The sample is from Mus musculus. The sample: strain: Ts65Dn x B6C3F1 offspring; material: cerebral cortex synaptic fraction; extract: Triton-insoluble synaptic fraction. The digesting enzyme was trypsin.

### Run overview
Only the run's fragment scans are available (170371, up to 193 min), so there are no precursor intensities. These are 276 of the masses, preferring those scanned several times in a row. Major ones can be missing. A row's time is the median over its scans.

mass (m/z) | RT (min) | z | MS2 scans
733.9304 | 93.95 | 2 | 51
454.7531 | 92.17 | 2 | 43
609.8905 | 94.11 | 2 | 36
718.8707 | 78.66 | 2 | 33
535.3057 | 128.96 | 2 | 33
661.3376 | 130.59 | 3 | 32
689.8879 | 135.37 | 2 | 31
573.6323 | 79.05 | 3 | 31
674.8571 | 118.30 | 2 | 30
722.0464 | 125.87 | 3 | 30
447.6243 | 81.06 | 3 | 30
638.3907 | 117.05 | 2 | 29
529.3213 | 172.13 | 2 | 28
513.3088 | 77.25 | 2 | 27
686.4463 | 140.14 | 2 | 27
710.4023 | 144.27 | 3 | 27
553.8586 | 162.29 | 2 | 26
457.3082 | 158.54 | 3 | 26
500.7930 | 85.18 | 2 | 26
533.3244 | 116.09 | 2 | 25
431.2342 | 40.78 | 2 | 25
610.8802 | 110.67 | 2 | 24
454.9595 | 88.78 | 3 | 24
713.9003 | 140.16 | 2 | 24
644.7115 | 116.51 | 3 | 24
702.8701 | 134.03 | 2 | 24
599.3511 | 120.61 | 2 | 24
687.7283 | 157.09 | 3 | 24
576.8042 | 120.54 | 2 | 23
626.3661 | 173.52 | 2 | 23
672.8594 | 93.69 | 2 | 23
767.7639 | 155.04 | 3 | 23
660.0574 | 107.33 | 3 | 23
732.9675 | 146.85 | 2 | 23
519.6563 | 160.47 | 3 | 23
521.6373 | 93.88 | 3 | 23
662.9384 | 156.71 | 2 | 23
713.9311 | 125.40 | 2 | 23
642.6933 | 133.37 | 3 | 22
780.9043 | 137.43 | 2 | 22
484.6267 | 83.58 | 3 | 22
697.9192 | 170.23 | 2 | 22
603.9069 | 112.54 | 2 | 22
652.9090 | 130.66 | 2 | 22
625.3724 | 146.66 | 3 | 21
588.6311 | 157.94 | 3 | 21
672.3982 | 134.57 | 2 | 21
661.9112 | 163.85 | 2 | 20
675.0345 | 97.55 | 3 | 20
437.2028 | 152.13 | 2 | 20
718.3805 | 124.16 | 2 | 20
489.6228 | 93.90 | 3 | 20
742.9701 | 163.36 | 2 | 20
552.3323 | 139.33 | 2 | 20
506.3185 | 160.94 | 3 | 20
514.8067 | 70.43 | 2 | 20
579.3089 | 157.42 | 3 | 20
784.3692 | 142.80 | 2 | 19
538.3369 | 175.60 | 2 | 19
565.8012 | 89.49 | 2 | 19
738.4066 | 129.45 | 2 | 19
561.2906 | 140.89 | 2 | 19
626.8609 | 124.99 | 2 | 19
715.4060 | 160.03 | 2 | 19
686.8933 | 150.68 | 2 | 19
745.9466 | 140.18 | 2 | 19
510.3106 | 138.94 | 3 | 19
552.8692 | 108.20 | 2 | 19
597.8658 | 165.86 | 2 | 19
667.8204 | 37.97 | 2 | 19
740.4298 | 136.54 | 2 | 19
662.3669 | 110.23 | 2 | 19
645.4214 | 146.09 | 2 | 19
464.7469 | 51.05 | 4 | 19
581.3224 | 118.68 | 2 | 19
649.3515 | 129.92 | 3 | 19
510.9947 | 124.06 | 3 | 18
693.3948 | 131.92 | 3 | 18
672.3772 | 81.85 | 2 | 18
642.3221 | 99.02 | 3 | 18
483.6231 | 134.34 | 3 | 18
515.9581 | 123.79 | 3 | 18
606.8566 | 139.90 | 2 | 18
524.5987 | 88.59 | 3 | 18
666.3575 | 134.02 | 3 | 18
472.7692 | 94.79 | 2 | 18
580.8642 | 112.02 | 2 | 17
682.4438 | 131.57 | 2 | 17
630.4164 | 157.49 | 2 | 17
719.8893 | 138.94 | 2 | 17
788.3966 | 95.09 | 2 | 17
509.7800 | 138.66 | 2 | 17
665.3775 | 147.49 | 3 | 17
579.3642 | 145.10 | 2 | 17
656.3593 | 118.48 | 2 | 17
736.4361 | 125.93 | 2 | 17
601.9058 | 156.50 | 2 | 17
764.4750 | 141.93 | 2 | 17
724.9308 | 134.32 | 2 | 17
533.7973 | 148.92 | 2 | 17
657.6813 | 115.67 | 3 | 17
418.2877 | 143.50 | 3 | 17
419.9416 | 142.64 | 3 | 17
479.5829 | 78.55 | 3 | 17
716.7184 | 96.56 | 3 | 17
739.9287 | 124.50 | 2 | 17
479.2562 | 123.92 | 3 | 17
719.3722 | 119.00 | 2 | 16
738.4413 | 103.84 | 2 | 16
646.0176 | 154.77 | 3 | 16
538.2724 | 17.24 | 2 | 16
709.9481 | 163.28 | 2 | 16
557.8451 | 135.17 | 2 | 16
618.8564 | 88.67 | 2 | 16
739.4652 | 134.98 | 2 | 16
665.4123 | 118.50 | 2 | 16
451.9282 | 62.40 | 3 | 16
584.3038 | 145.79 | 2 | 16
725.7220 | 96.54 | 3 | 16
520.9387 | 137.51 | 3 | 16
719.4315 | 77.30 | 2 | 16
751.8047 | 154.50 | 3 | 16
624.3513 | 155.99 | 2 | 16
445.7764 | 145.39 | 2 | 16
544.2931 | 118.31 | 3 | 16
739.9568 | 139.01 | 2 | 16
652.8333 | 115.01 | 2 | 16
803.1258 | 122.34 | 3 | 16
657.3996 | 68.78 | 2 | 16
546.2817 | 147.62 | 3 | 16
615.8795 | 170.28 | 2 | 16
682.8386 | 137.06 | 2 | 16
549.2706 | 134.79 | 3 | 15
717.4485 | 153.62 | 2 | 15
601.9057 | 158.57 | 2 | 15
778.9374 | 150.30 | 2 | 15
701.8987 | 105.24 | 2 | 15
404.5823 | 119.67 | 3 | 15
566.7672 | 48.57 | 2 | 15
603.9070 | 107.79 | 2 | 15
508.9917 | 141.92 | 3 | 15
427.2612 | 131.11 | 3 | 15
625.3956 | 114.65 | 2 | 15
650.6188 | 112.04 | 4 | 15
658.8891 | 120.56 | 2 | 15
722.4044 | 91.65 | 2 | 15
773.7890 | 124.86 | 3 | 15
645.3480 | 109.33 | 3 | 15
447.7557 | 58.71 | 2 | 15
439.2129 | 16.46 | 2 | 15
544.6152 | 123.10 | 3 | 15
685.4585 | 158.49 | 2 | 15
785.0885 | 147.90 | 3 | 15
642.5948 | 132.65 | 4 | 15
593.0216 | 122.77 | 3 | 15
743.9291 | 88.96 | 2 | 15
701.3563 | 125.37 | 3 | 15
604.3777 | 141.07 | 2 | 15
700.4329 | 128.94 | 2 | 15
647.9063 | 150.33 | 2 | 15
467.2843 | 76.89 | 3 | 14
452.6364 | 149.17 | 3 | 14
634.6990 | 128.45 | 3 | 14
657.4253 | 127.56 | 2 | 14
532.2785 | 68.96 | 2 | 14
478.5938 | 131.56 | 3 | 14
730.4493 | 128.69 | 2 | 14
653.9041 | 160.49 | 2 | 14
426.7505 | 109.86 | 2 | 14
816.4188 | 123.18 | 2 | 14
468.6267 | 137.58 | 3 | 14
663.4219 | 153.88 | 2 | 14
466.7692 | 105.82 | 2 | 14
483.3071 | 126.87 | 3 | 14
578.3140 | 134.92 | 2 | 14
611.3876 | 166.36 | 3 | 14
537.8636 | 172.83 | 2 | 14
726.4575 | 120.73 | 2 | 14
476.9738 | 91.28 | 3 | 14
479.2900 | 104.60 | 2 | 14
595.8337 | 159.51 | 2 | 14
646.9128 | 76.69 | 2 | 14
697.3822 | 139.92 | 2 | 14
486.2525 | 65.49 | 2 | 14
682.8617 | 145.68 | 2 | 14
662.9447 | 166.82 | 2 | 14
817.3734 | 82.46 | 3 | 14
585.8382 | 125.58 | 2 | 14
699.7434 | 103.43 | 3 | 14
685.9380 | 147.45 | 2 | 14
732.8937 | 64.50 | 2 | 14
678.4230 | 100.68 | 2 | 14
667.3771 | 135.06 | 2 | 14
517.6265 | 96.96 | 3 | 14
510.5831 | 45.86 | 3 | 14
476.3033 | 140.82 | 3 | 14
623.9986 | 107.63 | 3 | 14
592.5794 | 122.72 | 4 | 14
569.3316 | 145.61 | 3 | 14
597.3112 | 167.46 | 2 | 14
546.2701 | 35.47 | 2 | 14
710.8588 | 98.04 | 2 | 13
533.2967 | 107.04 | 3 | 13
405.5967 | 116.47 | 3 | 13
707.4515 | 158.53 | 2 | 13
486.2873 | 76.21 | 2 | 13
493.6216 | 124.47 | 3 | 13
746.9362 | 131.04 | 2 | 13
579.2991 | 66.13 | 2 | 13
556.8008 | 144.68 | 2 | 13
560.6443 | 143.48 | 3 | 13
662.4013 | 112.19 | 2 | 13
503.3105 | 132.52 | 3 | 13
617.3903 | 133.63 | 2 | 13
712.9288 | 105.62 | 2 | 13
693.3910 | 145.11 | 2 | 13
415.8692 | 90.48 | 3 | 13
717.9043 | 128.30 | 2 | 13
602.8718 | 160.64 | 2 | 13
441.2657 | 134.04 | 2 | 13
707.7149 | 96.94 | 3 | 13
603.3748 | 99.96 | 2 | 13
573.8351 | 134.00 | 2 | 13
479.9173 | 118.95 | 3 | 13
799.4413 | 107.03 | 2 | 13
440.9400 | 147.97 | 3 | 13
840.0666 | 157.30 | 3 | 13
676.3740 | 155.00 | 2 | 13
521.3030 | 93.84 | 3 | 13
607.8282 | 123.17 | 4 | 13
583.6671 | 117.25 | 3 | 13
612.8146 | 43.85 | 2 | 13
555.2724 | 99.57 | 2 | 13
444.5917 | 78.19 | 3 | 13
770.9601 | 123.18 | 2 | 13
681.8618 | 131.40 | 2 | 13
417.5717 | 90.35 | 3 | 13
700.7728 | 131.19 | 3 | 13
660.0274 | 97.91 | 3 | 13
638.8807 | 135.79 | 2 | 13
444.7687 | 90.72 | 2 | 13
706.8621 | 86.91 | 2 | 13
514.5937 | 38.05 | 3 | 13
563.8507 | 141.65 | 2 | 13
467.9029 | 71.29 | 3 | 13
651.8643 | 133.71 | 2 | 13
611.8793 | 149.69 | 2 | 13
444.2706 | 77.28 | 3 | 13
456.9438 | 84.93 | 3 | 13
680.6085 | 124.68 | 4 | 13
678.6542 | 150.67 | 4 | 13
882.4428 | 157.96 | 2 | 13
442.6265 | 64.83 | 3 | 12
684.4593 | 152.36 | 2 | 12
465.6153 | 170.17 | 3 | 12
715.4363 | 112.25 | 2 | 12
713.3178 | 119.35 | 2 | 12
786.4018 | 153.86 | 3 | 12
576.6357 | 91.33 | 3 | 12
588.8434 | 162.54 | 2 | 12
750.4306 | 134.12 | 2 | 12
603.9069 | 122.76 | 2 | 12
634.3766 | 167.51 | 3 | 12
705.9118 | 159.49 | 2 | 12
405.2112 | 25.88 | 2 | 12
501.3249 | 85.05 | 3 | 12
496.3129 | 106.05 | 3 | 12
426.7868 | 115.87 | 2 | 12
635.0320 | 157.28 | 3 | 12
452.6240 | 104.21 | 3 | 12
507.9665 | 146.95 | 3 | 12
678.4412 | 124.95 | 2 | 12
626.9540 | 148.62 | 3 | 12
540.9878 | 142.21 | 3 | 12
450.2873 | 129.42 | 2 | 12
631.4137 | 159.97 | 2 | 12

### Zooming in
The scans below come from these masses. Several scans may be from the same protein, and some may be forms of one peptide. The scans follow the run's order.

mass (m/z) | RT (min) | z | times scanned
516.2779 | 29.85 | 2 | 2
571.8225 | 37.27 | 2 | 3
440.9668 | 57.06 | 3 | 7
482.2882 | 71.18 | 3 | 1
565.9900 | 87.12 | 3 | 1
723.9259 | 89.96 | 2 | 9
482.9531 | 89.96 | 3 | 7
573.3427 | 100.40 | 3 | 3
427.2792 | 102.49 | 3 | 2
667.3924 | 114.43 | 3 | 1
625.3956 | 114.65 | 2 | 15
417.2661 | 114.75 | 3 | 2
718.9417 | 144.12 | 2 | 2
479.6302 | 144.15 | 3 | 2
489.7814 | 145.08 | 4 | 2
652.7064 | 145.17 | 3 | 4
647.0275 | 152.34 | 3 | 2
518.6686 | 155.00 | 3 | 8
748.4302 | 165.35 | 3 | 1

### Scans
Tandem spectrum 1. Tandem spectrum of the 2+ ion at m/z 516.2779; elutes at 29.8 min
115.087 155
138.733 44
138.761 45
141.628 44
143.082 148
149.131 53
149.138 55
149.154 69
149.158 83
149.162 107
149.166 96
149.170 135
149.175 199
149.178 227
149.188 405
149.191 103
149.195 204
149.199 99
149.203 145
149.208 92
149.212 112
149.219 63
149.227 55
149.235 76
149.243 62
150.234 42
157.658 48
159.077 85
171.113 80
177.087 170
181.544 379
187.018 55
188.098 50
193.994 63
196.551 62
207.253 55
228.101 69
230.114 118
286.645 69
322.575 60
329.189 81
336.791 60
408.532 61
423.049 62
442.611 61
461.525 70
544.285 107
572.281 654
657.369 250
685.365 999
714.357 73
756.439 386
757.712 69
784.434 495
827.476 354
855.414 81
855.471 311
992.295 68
Sequence: SRQAELVAAS (0.55); another sequence or form (0.45)
Fragment assignments: y2-H2O = 159.08, y2 = 177.09, y3-H2O = 230.11, b5(2+) = 286.65, a5 = 544.29, b5 = 572.28, a6 = 657.37, b6 = 685.37, a7 = 756.44, b7 = 784.43, a8 = 827.48, b8 = 855.47

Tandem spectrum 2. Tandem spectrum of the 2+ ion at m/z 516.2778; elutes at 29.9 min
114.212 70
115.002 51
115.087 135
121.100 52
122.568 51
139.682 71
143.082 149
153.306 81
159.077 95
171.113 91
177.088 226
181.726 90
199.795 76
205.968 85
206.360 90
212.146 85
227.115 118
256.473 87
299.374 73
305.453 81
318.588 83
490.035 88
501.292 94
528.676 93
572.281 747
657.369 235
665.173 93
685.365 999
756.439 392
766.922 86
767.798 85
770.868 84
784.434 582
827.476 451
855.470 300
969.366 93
Sequence: SRQAELVAAS (0.75); another sequence or form (0.25)
Fragment assignments: int(AA-CO) = 115.09, int(AA) = 143.08, y2-H2O = 159.08, int(VA) = 171.11, y2 = 177.09, b2-NH3 = 227.12, b5 = 572.28, a6 = 657.37, b6 = 685.37, a7 = 756.44, b7 = 784.43, a8 = 827.48, b8 = 855.47

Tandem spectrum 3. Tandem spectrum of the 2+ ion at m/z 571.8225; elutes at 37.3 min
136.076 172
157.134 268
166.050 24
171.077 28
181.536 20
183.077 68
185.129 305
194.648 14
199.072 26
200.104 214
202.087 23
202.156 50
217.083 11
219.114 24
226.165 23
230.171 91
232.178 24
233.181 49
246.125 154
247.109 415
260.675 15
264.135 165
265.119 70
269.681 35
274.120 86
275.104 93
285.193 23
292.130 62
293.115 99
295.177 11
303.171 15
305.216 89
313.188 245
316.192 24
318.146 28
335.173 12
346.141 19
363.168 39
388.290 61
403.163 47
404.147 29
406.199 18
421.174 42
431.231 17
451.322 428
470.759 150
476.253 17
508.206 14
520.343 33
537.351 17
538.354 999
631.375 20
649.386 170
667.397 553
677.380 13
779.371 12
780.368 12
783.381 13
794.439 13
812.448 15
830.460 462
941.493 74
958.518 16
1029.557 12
Sequence: LAQYESK(+304.21) (0.99)
Fragment assignments: Y immonium = 136.08, a2 = 157.13, b2 = 185.13, int(ES-H2O) = 199.07, int(AQ) = 200.10, int(ES) = 217.08, int(QY-CO) = 264.14, int(YE-CO) = 265.12, int(YE-H2O) = 275.10, a3 = 285.19, int(QY) = 292.13, int(YE) = 293.12, b3-H2O = 295.18, intact tag = 305.22, b3 = 313.19, int(AQY) = 363.17, int(QYE-H2O) = 403.16, int(QYE) = 421.17, y1 = 451.32, y5-H2O(2+) = 470.76, b4 = 476.25, int(QYES) = 508.21, y2-H2O = 520.34, y2 = 538.35, y3-H2O = 649.39, y3 = 667.40, y4-H2O = 812.45, y4 = 830.46, y5-NH3 = 941.49, y5 = 958.52, y6 = 1029.56

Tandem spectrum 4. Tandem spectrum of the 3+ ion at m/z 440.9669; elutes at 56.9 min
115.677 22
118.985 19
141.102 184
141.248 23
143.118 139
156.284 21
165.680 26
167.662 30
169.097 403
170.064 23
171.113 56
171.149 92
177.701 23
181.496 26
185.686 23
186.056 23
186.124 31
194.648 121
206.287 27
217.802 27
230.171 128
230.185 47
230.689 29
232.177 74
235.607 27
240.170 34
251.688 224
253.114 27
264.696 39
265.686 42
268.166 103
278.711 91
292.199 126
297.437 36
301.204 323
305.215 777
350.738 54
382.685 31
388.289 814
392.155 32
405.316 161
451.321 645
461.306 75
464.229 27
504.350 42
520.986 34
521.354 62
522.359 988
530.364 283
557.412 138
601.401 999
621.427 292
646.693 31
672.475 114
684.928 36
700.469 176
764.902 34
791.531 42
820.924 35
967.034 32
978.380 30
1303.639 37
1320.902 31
Sequence: K(+304.21)PAVVAK(+304.21) (0.60); another sequence or form (0.40)
Fragment assignments: int(PA-CO) = 141.10, int(AV-CO) = 143.12, int(PA) = 169.10, int(AV) = 171.11, b2(2+) = 265.69, int(PAV) = 268.17, b3-H2O(2+) = 292.20, b3(2+) = 301.20, intact tag = 305.22, b4(2+) = 350.74, a1 = 405.32, y1 = 451.32, y2-H2O = 504.35, y2 = 522.36, b2 = 530.36, b3 = 601.40, y3 = 621.43, a4 = 672.48, b4 = 700.47, y5 = 791.53

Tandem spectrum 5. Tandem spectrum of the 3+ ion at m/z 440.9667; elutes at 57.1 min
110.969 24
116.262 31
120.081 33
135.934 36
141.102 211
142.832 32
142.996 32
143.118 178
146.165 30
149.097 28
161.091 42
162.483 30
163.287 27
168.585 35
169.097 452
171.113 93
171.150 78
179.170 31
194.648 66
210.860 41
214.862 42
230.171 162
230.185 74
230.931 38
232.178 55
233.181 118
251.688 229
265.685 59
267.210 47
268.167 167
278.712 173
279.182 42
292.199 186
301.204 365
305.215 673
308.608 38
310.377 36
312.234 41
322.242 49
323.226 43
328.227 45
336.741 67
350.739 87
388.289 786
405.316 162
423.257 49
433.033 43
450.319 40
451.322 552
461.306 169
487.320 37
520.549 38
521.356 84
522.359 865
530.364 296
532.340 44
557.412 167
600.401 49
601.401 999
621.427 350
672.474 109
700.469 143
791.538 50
Sequence: K(+304.21)PAVVAK(+304.21) (0.55); another sequence or form (0.45)
Fragment assignments: int(PA-CO) = 141.10, int(AV-CO) = 143.12, int(PA) = 169.10, int(AV) = 171.11, b2(2+) = 265.69, int(PAV) = 268.17, b3-H2O(2+) = 292.20, b3(2+) = 301.20, intact tag = 305.22, b4(2+) = 350.74, a1 = 405.32, y1 = 451.32, y2 = 522.36, b2 = 530.36, b3 = 601.40, y3 = 621.43, a4 = 672.47, b4 = 700.47, y5 = 791.54

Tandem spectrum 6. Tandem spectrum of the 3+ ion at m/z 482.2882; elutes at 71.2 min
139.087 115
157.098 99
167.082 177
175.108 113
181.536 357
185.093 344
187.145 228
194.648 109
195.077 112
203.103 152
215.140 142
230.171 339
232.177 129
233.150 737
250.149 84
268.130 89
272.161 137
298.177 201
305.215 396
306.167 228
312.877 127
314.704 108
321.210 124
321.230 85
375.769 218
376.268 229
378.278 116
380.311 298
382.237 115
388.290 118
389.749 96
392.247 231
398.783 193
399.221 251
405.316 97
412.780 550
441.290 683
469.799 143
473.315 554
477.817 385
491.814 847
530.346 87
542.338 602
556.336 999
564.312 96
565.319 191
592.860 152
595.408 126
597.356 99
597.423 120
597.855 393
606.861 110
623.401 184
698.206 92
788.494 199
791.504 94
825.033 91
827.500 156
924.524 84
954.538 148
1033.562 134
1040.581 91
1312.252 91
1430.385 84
Sequence: (+304.21)-SK(+304.21)GTETTL (0.99)
Fragment assignments: y2-H2O = 215.14, y2 = 233.15, intact tag = 305.22, b1 = 392.25, b2(2+) = 412.78, b3(2+) = 441.29, b4(2+) = 491.81, b5(2+) = 556.34, b6-H2O(2+) = 597.86, b6(2+) = 606.86

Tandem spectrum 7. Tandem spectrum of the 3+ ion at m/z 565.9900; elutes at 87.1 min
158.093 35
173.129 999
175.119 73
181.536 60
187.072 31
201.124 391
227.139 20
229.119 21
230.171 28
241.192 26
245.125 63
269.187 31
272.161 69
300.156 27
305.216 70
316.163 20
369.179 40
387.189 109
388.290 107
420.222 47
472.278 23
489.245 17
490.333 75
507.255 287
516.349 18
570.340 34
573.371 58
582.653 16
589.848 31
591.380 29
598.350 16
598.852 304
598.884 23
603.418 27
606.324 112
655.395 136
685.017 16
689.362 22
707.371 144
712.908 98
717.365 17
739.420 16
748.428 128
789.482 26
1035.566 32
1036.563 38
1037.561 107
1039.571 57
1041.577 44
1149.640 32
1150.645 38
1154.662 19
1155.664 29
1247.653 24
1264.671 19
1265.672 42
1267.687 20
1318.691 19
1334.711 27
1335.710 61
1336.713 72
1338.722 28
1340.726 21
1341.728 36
Sequence: SLADIGK(+304.21)TVSSASR (0.99)
Fragment assignments: y1-NH3 = 158.09, a2 = 173.13, y1 = 175.12, int(AD) = 187.07, b2 = 201.12, int(DI) = 229.12, y2-NH3 = 245.13, b3 = 272.16, int(LAD) = 300.16, intact tag = 305.22, y3-NH3 = 316.16, b4-H2O = 369.18, b4 = 387.19, y4 = 420.22, y5-H2O = 489.25, int(GK(+304.21)) = 490.33, y5 = 507.26, y8(2+) = 570.34, int(GK(+304.21)T-H2O) = 573.37, y9-H2O(2+) = 589.85, int(GK(+304.21)T) = 591.38, y9(2+) = 598.85, int(IGK(+304.21)) = 603.42, y6 = 606.32, y10(2+) = 655.40, y7-H2O = 689.36, y7 = 707.37, y11(2+) = 712.91, y12-H2O(2+) = 739.42, y12(2+) = 748.43

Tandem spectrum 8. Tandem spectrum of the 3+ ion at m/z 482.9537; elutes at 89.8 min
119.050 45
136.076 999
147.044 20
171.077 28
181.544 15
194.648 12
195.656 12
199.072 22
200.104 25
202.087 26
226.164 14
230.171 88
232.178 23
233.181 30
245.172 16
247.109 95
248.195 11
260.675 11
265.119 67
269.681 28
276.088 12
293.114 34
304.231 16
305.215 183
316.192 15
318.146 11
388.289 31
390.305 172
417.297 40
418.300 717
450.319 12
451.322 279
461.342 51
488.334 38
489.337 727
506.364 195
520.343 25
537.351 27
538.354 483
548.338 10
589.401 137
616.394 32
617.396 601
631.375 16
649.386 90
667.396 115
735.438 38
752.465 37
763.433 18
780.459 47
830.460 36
Against scan 3, this peptide measures about 304.21 Da heavier. Shared peaks include that scan's y1, y2, y3 and y4. Shifted by that mass: that scan's b2 to 489.34, b3 to 617.40, b4 to 780.46.
Sequence: (+304.21)-LAQYESK(+304.21) (0.99)
Fragment assignments: Y immonium = 136.08, int(AQ) = 200.10, y1(2+) = 226.16, y2-H2O(2+) = 260.68, int(YE-CO) = 265.12, y2(2+) = 269.68, int(YE) = 293.11, intact tag = 305.22, a1 = 390.31, b1 = 418.30, y1 = 451.32, a2 = 461.34, b2 = 489.34, y2-H2O = 520.34, y2 = 538.35, a3 = 589.40, b3 = 617.40, y3-H2O = 649.39, y3 = 667.40, a4 = 752.47, b4-NH3 = 763.43, b4 = 780.46, y4 = 830.46

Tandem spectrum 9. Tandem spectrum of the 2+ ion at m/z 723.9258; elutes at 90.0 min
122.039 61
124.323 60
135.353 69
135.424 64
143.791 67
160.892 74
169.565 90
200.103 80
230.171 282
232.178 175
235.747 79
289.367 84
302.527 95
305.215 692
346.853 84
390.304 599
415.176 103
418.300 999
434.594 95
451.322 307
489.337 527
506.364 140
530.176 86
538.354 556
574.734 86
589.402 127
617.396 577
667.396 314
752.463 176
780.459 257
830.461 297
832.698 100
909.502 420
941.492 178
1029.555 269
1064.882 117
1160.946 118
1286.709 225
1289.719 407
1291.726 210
Same neutral mass as scan 8, in a different charge state and at about the same time. The peaks in common include scan 8's b1, b2, b3, b4, y1, y2, y3 and y4.
Sequence: (+304.21)-LAQYESK(+304.21) (0.99)
Fragment assignments: int(AQ) = 200.10, intact tag = 305.22, a1 = 390.30, b1 = 418.30, y1 = 451.32, b2 = 489.34, y2 = 538.35, a3 = 589.40, b3 = 617.40, y3 = 667.40, a4 = 752.46, b4 = 780.46, y4 = 830.46, b5 = 909.50, y5-NH3 = 941.49, y6 = 1029.56

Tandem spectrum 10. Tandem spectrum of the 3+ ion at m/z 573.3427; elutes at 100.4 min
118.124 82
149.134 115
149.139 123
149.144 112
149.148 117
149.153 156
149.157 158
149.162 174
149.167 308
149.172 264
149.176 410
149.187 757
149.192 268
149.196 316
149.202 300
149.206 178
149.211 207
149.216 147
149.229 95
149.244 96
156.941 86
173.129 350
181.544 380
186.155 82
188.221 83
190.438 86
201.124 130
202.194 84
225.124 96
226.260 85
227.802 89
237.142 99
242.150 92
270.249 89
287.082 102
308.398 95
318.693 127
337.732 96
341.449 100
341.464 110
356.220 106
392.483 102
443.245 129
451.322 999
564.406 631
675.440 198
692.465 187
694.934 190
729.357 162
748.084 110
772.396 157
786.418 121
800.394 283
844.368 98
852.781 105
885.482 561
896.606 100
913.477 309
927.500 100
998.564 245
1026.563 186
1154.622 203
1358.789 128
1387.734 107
Sequence: VTEQDRAILQLK(+304.21) (0.99)
Fragment assignments: a2 = 173.13, b2 = 201.12, y1 = 451.32, y2 = 564.41, y3-NH3 = 675.44, y3 = 692.47, y9(2+) = 694.93, b6 = 729.36, a7 = 772.40, b7 = 800.39, a8 = 885.48, b8 = 913.48, a9 = 998.56, b9 = 1026.56, b10 = 1154.62

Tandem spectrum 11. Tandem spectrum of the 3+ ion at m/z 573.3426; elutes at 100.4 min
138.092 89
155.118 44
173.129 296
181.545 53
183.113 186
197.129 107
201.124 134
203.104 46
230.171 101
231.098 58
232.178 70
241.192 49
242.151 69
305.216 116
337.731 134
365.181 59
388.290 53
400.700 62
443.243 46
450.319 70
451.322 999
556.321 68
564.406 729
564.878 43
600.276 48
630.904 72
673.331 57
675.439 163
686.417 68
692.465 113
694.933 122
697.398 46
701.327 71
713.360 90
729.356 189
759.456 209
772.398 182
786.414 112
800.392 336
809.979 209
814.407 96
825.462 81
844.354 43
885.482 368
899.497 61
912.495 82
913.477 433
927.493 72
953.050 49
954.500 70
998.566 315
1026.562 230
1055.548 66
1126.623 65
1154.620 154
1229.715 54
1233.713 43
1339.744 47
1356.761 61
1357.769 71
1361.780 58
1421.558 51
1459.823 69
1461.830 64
The same precursor as scan 10 and at about the same time. The peaks in common include that scan's b7, b8, b9, b10, y1, y2, y3 and y9(2+).
Sequence: VTEQDRAILQLK(+304.21) (0.99)
Fragment assignments: a2 = 173.13, b2-H2O = 183.11, b2 = 201.12, int(TE-CO) = 203.10, int(TE) = 231.10, int(LQ) = 242.15, intact tag = 305.22, b6(2+) = 365.18, b7(2+) = 400.70, y1 = 451.32, y2 = 564.41, y7-NH3(2+) = 564.88, y8(2+) = 630.90, y3-NH3 = 675.44, y9-NH3(2+) = 686.42, y3 = 692.47, y9(2+) = 694.93, b6 = 729.36, y10(2+) = 759.46, a7 = 772.40, b7 = 800.39, y11(2+) = 809.98, a8 = 885.48, b8 = 913.48, a9 = 998.57, b9 = 1026.56, a10 = 1126.62, b10 = 1154.62

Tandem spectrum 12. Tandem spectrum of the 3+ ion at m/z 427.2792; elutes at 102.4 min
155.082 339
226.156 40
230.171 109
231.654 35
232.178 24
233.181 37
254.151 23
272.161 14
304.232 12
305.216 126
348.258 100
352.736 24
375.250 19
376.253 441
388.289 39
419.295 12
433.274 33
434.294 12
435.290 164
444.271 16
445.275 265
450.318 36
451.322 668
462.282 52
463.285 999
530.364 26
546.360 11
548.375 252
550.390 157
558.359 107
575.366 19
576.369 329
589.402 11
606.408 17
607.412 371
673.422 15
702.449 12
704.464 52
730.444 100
Sequence: (+304.21)-ASLPGVK(+304.21) (0.99)
Fragment assignments: int(PG) = 155.08, int(PGV) = 254.15, intact tag = 305.22, a1 = 348.26, y4(2+) = 352.74, b1 = 376.25, y1-NH3 = 434.29, a2 = 435.29, b2-H2O = 445.28, y1 = 451.32, b2 = 463.29, a3 = 548.38, y2 = 550.39, b3-H2O = 558.36, b3 = 576.37, y3-H2O = 589.40, y3 = 607.41, b4 = 673.42, a5 = 702.45, y4 = 704.46, b5 = 730.44

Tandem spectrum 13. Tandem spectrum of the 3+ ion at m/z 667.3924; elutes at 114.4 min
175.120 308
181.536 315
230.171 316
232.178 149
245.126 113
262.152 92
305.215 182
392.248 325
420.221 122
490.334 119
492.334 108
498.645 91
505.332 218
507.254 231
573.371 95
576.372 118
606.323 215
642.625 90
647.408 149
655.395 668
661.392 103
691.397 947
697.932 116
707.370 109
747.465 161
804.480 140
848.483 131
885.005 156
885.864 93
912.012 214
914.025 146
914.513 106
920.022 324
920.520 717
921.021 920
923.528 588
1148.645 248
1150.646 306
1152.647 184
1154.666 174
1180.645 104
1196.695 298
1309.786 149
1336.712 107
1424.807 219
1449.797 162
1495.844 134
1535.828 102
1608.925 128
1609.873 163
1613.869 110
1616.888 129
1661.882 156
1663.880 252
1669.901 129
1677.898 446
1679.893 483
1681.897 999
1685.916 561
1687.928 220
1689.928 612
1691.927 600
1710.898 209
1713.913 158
Compared with scan 7, this peptide measures about 304.21 Da heavier. Shared peaks include that scan's y1, y4, y5, y6, y7 and y10(2+). Moved by the same mass: that scan's b2 to 505.33, b3 to 576.37, b4 to 691.40.
Sequence: (+304.21)-SLADIGK(+304.21)TVSSASR (0.99)
Fragment assignments: y1 = 175.12, y2-NH3 = 245.13, y2 = 262.15, intact tag = 305.22, b1 = 392.25, y4 = 420.22, b2 = 505.33, y5 = 507.25, b3 = 576.37, y6 = 606.32, b7(2+) = 647.41, y10(2+) = 655.40, p-H2O(3+) = 661.39, b4 = 691.40, b8(2+) = 697.93, y7 = 707.37, b9(2+) = 747.47, b5 = 804.48, y9 = 1196.70, y10 = 1309.79, y11 = 1424.81, y12 = 1495.84, y13 = 1608.93

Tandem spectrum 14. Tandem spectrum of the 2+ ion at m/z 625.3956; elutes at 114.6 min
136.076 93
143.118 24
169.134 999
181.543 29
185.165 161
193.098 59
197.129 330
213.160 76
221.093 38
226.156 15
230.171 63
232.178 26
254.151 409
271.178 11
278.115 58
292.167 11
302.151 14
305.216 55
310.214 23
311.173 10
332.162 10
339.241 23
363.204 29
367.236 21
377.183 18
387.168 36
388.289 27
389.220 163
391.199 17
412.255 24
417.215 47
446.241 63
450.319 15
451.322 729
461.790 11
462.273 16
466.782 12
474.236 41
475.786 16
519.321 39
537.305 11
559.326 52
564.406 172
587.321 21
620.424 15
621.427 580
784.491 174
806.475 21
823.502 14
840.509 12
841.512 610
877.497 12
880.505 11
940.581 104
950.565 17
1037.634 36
Sequence: LVPVGYGIK(+304.21) (0.99)
Fragment assignments: Y immonium = 136.08, int(VP-CO) = 169.13, a2 = 185.17, int(GY-CO) = 193.10, int(VP) = 197.13, b2 = 213.16, int(GY) = 221.09, int(PVG) = 254.15, int(GYG) = 278.12, intact tag = 305.22, b3 = 310.21, int(VGYG) = 377.18, int(GYGI) = 391.20, int(PVGY) = 417.22, y1 = 451.32, int(PVGYG) = 474.24, y7(2+) = 519.32, y2 = 564.41, int(PVGYGI) = 587.32, y3 = 621.43, y4 = 784.49, y5 = 841.51, y6 = 940.58, y7 = 1037.63

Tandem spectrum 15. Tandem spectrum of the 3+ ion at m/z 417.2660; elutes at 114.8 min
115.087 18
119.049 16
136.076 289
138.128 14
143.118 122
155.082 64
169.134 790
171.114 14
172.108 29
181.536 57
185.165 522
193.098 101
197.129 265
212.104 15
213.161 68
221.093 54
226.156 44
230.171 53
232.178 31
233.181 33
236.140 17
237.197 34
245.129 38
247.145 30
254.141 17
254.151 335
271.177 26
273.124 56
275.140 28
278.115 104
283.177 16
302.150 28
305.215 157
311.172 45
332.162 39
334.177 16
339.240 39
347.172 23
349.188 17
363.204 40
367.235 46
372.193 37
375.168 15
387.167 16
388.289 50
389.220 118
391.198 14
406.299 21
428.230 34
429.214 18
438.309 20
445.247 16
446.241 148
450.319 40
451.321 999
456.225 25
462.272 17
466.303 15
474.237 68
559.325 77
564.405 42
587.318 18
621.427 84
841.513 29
Same neutral mass as scan 14, at another charge and at about the same time. The peaks in common include that scan's b2, y1, y2, y3 and y5.
Sequence: LVPVGYGIK(+304.21) (0.99)
Fragment assignments: Y immonium = 136.08, a2 = 185.17, b2 = 213.16, int(PVG) = 254.15, int(GYG) = 278.12, intact tag = 305.22, int(YGI) = 334.18, int(GYGI) = 391.20, a5 = 438.31, y1 = 451.32, b5 = 466.30, int(PVGYG) = 474.24, y2 = 564.41, int(PVGYGI) = 587.32, y3 = 621.43, y5 = 841.51

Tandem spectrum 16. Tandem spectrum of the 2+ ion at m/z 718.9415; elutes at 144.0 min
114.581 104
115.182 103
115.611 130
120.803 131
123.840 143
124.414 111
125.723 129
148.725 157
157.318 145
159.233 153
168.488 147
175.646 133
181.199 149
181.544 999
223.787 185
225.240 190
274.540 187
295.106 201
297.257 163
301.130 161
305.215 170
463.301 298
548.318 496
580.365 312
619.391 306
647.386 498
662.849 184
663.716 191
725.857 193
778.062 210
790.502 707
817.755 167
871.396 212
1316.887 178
Sequence: (+304.21)-WGVPIEK(+304.21) (0.75); another sequence or form (0.25)
Fragment assignments: intact tag = 305.22, a1 = 463.30, b2 = 548.32, y2 = 580.37, a3 = 619.39, b3 = 647.39, y4 = 790.50

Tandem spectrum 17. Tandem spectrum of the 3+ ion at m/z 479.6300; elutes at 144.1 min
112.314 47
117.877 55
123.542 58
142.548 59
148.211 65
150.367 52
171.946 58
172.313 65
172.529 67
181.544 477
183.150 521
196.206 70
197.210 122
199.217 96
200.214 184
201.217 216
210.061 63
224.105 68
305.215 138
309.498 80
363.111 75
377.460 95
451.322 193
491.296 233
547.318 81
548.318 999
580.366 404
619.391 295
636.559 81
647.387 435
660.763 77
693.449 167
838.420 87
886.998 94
Sequence: (+304.21)-WGVPIEK(+304.21) (0.99)
Fragment assignments: intact tag = 305.22, y1 = 451.32, b1 = 491.30, b2 = 548.32, y2 = 580.37, a3 = 619.39, b3 = 647.39, y3 = 693.45

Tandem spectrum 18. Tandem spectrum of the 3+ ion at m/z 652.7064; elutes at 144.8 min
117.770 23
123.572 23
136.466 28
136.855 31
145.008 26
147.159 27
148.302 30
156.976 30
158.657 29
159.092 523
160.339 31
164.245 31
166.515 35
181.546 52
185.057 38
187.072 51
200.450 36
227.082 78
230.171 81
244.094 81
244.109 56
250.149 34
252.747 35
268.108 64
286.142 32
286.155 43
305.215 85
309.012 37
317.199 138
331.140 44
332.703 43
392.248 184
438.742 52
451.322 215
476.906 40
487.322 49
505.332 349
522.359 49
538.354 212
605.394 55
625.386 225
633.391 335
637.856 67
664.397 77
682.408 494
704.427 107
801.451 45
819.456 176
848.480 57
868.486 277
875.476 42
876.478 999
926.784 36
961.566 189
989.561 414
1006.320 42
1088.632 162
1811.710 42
Sequence: (+304.21)-SIQADGLVWGSSK(+304.21) (0.99)
Fragment assignments: W immonium = 159.09, int(AD) = 187.07, int(ADG) = 244.09, int(WG) = 244.11, int(DGL) = 286.14, int(VW) = 286.16, intact tag = 305.22, int(WGS) = 331.14, y4-H2O(2+) = 332.70, b1 = 392.25, y1 = 451.32, b2-H2O = 487.32, b2 = 505.33, y2 = 538.35, a3 = 605.39, y3 = 625.39, b3 = 633.39, y4-H2O = 664.40, y4 = 682.41, b4 = 704.43, b5-H2O = 801.45, b5 = 819.46, a6 = 848.48, y5 = 868.49, b6 = 876.48, a7 = 961.57, b7 = 989.56, b8 = 1088.63

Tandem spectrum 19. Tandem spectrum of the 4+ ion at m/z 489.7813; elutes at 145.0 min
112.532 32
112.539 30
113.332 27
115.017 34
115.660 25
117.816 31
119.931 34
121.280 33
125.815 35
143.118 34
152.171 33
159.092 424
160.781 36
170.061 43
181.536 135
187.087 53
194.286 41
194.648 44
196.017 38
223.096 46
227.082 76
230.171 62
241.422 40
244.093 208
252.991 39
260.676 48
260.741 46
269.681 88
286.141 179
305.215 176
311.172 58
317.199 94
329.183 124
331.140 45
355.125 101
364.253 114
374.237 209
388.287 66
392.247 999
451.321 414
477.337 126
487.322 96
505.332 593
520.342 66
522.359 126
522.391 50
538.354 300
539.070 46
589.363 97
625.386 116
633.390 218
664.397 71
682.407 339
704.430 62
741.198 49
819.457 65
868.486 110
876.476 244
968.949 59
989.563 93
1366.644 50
Same neutral mass as scan 18, in a different charge state and at about the same time. Shared peaks include scan 18's b5, b6, b7, y1, y2, y3, y4 and y5.
Sequence: (+304.21)-SIQADGLVWGSSK(+304.21) (0.99)
Fragment assignments: W immonium = 159.09, int(ADG) = 244.09, y2-H2O(2+) = 260.68, y2(2+) = 269.68, int(DGL) = 286.14, intact tag = 305.22, int(WGS) = 331.14, a1 = 364.25, b1 = 392.25, y1 = 451.32, a2 = 477.34, b2-H2O = 487.32, b2 = 505.33, y2-H2O = 520.34, y2 = 538.35, y3 = 625.39, b3 = 633.39, y4-H2O = 664.40, y4 = 682.41, b4 = 704.43, b5 = 819.46, y5 = 868.49, b6 = 876.48, b7 = 989.56

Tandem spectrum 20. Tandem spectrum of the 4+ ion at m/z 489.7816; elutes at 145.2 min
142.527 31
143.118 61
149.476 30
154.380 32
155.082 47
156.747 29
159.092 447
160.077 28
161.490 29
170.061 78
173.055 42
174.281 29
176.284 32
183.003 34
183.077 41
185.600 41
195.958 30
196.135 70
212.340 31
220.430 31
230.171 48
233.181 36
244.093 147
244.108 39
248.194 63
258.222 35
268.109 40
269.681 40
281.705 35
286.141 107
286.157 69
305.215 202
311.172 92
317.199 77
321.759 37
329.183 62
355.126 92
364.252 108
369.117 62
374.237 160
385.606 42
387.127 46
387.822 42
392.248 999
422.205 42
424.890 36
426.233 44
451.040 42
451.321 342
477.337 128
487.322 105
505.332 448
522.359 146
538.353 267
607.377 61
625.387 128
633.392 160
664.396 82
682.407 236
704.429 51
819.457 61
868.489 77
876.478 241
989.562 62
Same neutral mass as scan 18, at another charge and at about the same time. Recurring here: that scan's b5, b6, b7, y1, y2, y3, y4 and y5.
Sequence: (+304.21)-SIQADGLVWGSSK(+304.21) (0.99)
Fragment assignments: W immonium = 159.09, int(DG) = 173.06, int(ADG) = 244.09, int(WG) = 244.11, y2(2+) = 269.68, int(DGL) = 286.14, int(VW) = 286.16, intact tag = 305.22, a1 = 364.25, b1 = 392.25, y5-NH3(2+) = 426.23, y1 = 451.32, a2 = 477.34, b2-H2O = 487.32, b2 = 505.33, y2 = 538.35, y3-H2O = 607.38, y3 = 625.39, b3 = 633.39, y4-H2O = 664.40, y4 = 682.41, b4 = 704.43, b5 = 819.46, y5 = 868.49, b6 = 876.48, b7 = 989.56

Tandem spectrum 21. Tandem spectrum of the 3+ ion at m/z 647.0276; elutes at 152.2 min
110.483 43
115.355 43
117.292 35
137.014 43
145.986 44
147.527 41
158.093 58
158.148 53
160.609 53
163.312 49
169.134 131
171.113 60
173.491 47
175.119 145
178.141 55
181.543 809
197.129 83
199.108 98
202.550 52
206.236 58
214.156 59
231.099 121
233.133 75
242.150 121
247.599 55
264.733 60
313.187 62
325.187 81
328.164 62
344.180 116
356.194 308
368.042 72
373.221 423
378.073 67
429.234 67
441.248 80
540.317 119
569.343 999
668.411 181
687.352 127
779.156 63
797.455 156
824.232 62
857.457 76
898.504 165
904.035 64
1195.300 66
Sequence: LQQAVM(+15.99)LGALTEVPVPTR (0.99)
Fragment assignments: y1-NH3 = 158.09, int(VP-CO) = 169.13, int(AV) = 171.11, y1 = 175.12, int(VP) = 197.13, int(PT) = 199.11, a2 = 214.16, int(TE) = 231.10, b2 = 242.15, int(QQA) = 328.16, int(LTE) = 344.18, y3-NH3 = 356.19, y3 = 373.22, b4 = 441.25, b5 = 540.32, y5 = 569.34, y6 = 668.41, b6 = 687.35, y7 = 797.46, b8 = 857.46, y8 = 898.50

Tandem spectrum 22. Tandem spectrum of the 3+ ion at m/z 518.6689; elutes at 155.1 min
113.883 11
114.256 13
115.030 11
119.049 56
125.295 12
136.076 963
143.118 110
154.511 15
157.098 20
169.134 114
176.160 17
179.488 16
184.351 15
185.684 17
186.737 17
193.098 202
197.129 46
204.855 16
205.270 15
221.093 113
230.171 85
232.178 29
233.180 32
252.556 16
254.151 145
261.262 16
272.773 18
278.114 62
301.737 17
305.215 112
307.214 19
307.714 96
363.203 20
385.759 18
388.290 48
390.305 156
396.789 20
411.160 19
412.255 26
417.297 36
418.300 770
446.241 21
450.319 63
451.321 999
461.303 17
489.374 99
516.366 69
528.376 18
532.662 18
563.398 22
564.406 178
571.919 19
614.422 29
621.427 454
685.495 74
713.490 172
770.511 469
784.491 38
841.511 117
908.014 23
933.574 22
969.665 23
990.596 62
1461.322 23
Compared with scan 14, this peptide measures about 304.21 Da heavier. The peaks in common include that scan's y1, y2, y3, y4 and y5. Shifted by that mass: that scan's b3 to 614.42.
Sequence: (+304.21)-LVPVGYGIK(+304.21) (0.99)
Fragment assignments: Y immonium = 136.08, int(VG) = 157.10, int(VP-CO) = 169.13, int(GY-CO) = 193.10, int(VP) = 197.13, int(GY) = 221.09, int(PVG) = 254.15, int(GYG) = 278.11, intact tag = 305.22, a1 = 390.31, b1 = 418.30, y1 = 451.32, a2 = 489.37, y2 = 564.41, b3 = 614.42, y3 = 621.43, a4 = 685.50, b4 = 713.49, b5 = 770.51, y4 = 784.49, y5 = 841.51, b6 = 933.57, b7 = 990.60

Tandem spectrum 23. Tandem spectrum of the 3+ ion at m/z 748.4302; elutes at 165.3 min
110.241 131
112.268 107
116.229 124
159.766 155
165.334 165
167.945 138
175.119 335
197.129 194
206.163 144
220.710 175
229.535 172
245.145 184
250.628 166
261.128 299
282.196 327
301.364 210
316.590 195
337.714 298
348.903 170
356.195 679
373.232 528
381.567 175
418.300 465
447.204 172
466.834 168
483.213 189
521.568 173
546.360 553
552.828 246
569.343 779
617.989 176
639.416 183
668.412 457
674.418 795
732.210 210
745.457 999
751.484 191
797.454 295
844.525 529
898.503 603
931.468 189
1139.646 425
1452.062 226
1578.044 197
Relative to scan 21, this peptide measures about 304.21 Da heavier. The peaks in common include scan 21's y1, y5, y6, y7 and y8. Shifted by that mass: that scan's b2 to 546.36, b4 to 745.46, b5 to 844.53.
Sequence: (+304.21)-LQQAVM(+15.99)LGALTEVPVPTR (0.99)
Fragment assignments: y1 = 175.12, int(VP) = 197.13, int(M(+15.99)L) = 261.13, y3-NH3 = 356.20, b1 = 418.30, b2 = 546.36, y5 = 569.34, y6 = 668.41, b3 = 674.42, b4 = 745.46, y7 = 797.45, b5 = 844.53, y8 = 898.50, y11 = 1139.65

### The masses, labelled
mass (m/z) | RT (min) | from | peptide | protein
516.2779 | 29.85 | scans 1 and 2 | SRQAELVAAS (uncertain) | Chmp6, if the peptide is right
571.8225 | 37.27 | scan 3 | LAQYESK(+304.21) | Eef1b
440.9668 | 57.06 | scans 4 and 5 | K(+304.21)PAVVAK(+304.21) (uncertain) | Eef1b, if the peptide is right
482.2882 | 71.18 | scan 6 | (+304.21)-SK(+304.21)GTETTL | Slc4a4
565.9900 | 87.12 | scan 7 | SLADIGK(+304.21)TVSSASR | Slc4a4
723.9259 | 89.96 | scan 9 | (+304.21)-LAQYESK(+304.21) | Eef1b
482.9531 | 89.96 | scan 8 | (+304.21)-LAQYESK(+304.21) | Eef1b
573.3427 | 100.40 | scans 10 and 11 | VTEQDRAILQLK(+304.21) | Chmp6
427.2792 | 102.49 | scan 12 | (+304.21)-ASLPGVK(+304.21) | Eef1b
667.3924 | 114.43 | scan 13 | (+304.21)-SLADIGK(+304.21)TVSSASR | Slc4a4
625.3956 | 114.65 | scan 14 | LVPVGYGIK(+304.21) | Eef1b
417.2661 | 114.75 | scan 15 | LVPVGYGIK(+304.21) | Eef1b
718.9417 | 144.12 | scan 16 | (+304.21)-WGVPIEK(+304.21) (uncertain) | Top1, if the peptide is right
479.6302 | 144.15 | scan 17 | (+304.21)-WGVPIEK(+304.21) | Top1
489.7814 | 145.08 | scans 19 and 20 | (+304.21)-SIQADGLVWGSSK(+304.21) | Eef1b
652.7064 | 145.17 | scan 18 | (+304.21)-SIQADGLVWGSSK(+304.21) | Eef1b
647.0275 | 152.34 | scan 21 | LQQAVM(+15.99)LGALTEVPVPTR | Slc4a4
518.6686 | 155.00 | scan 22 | (+304.21)-LVPVGYGIK(+304.21) | Eef1b
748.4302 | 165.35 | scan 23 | (+304.21)-LQQAVM(+15.99)LGALTEVPVPTR | Slc4a4

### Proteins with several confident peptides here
- Scans 3, 8, 9, 12, 14, 15, 18, 19, 20 and 22: 4 peptides of Elongation factor 1-beta (Eef1b, O70251). These scans cover residues 67-73, 123-129 and 164-185 of its 225 residues. Scans 4 and 5 may belong here too.
- Scans 6, 7, 13, 21 and 23: 3 peptides of Anion exchange protein (Slc4a4, E9Q8N8). These scans cover residues 223-236, 305-322 and 1087-1094 of its 1094 residues.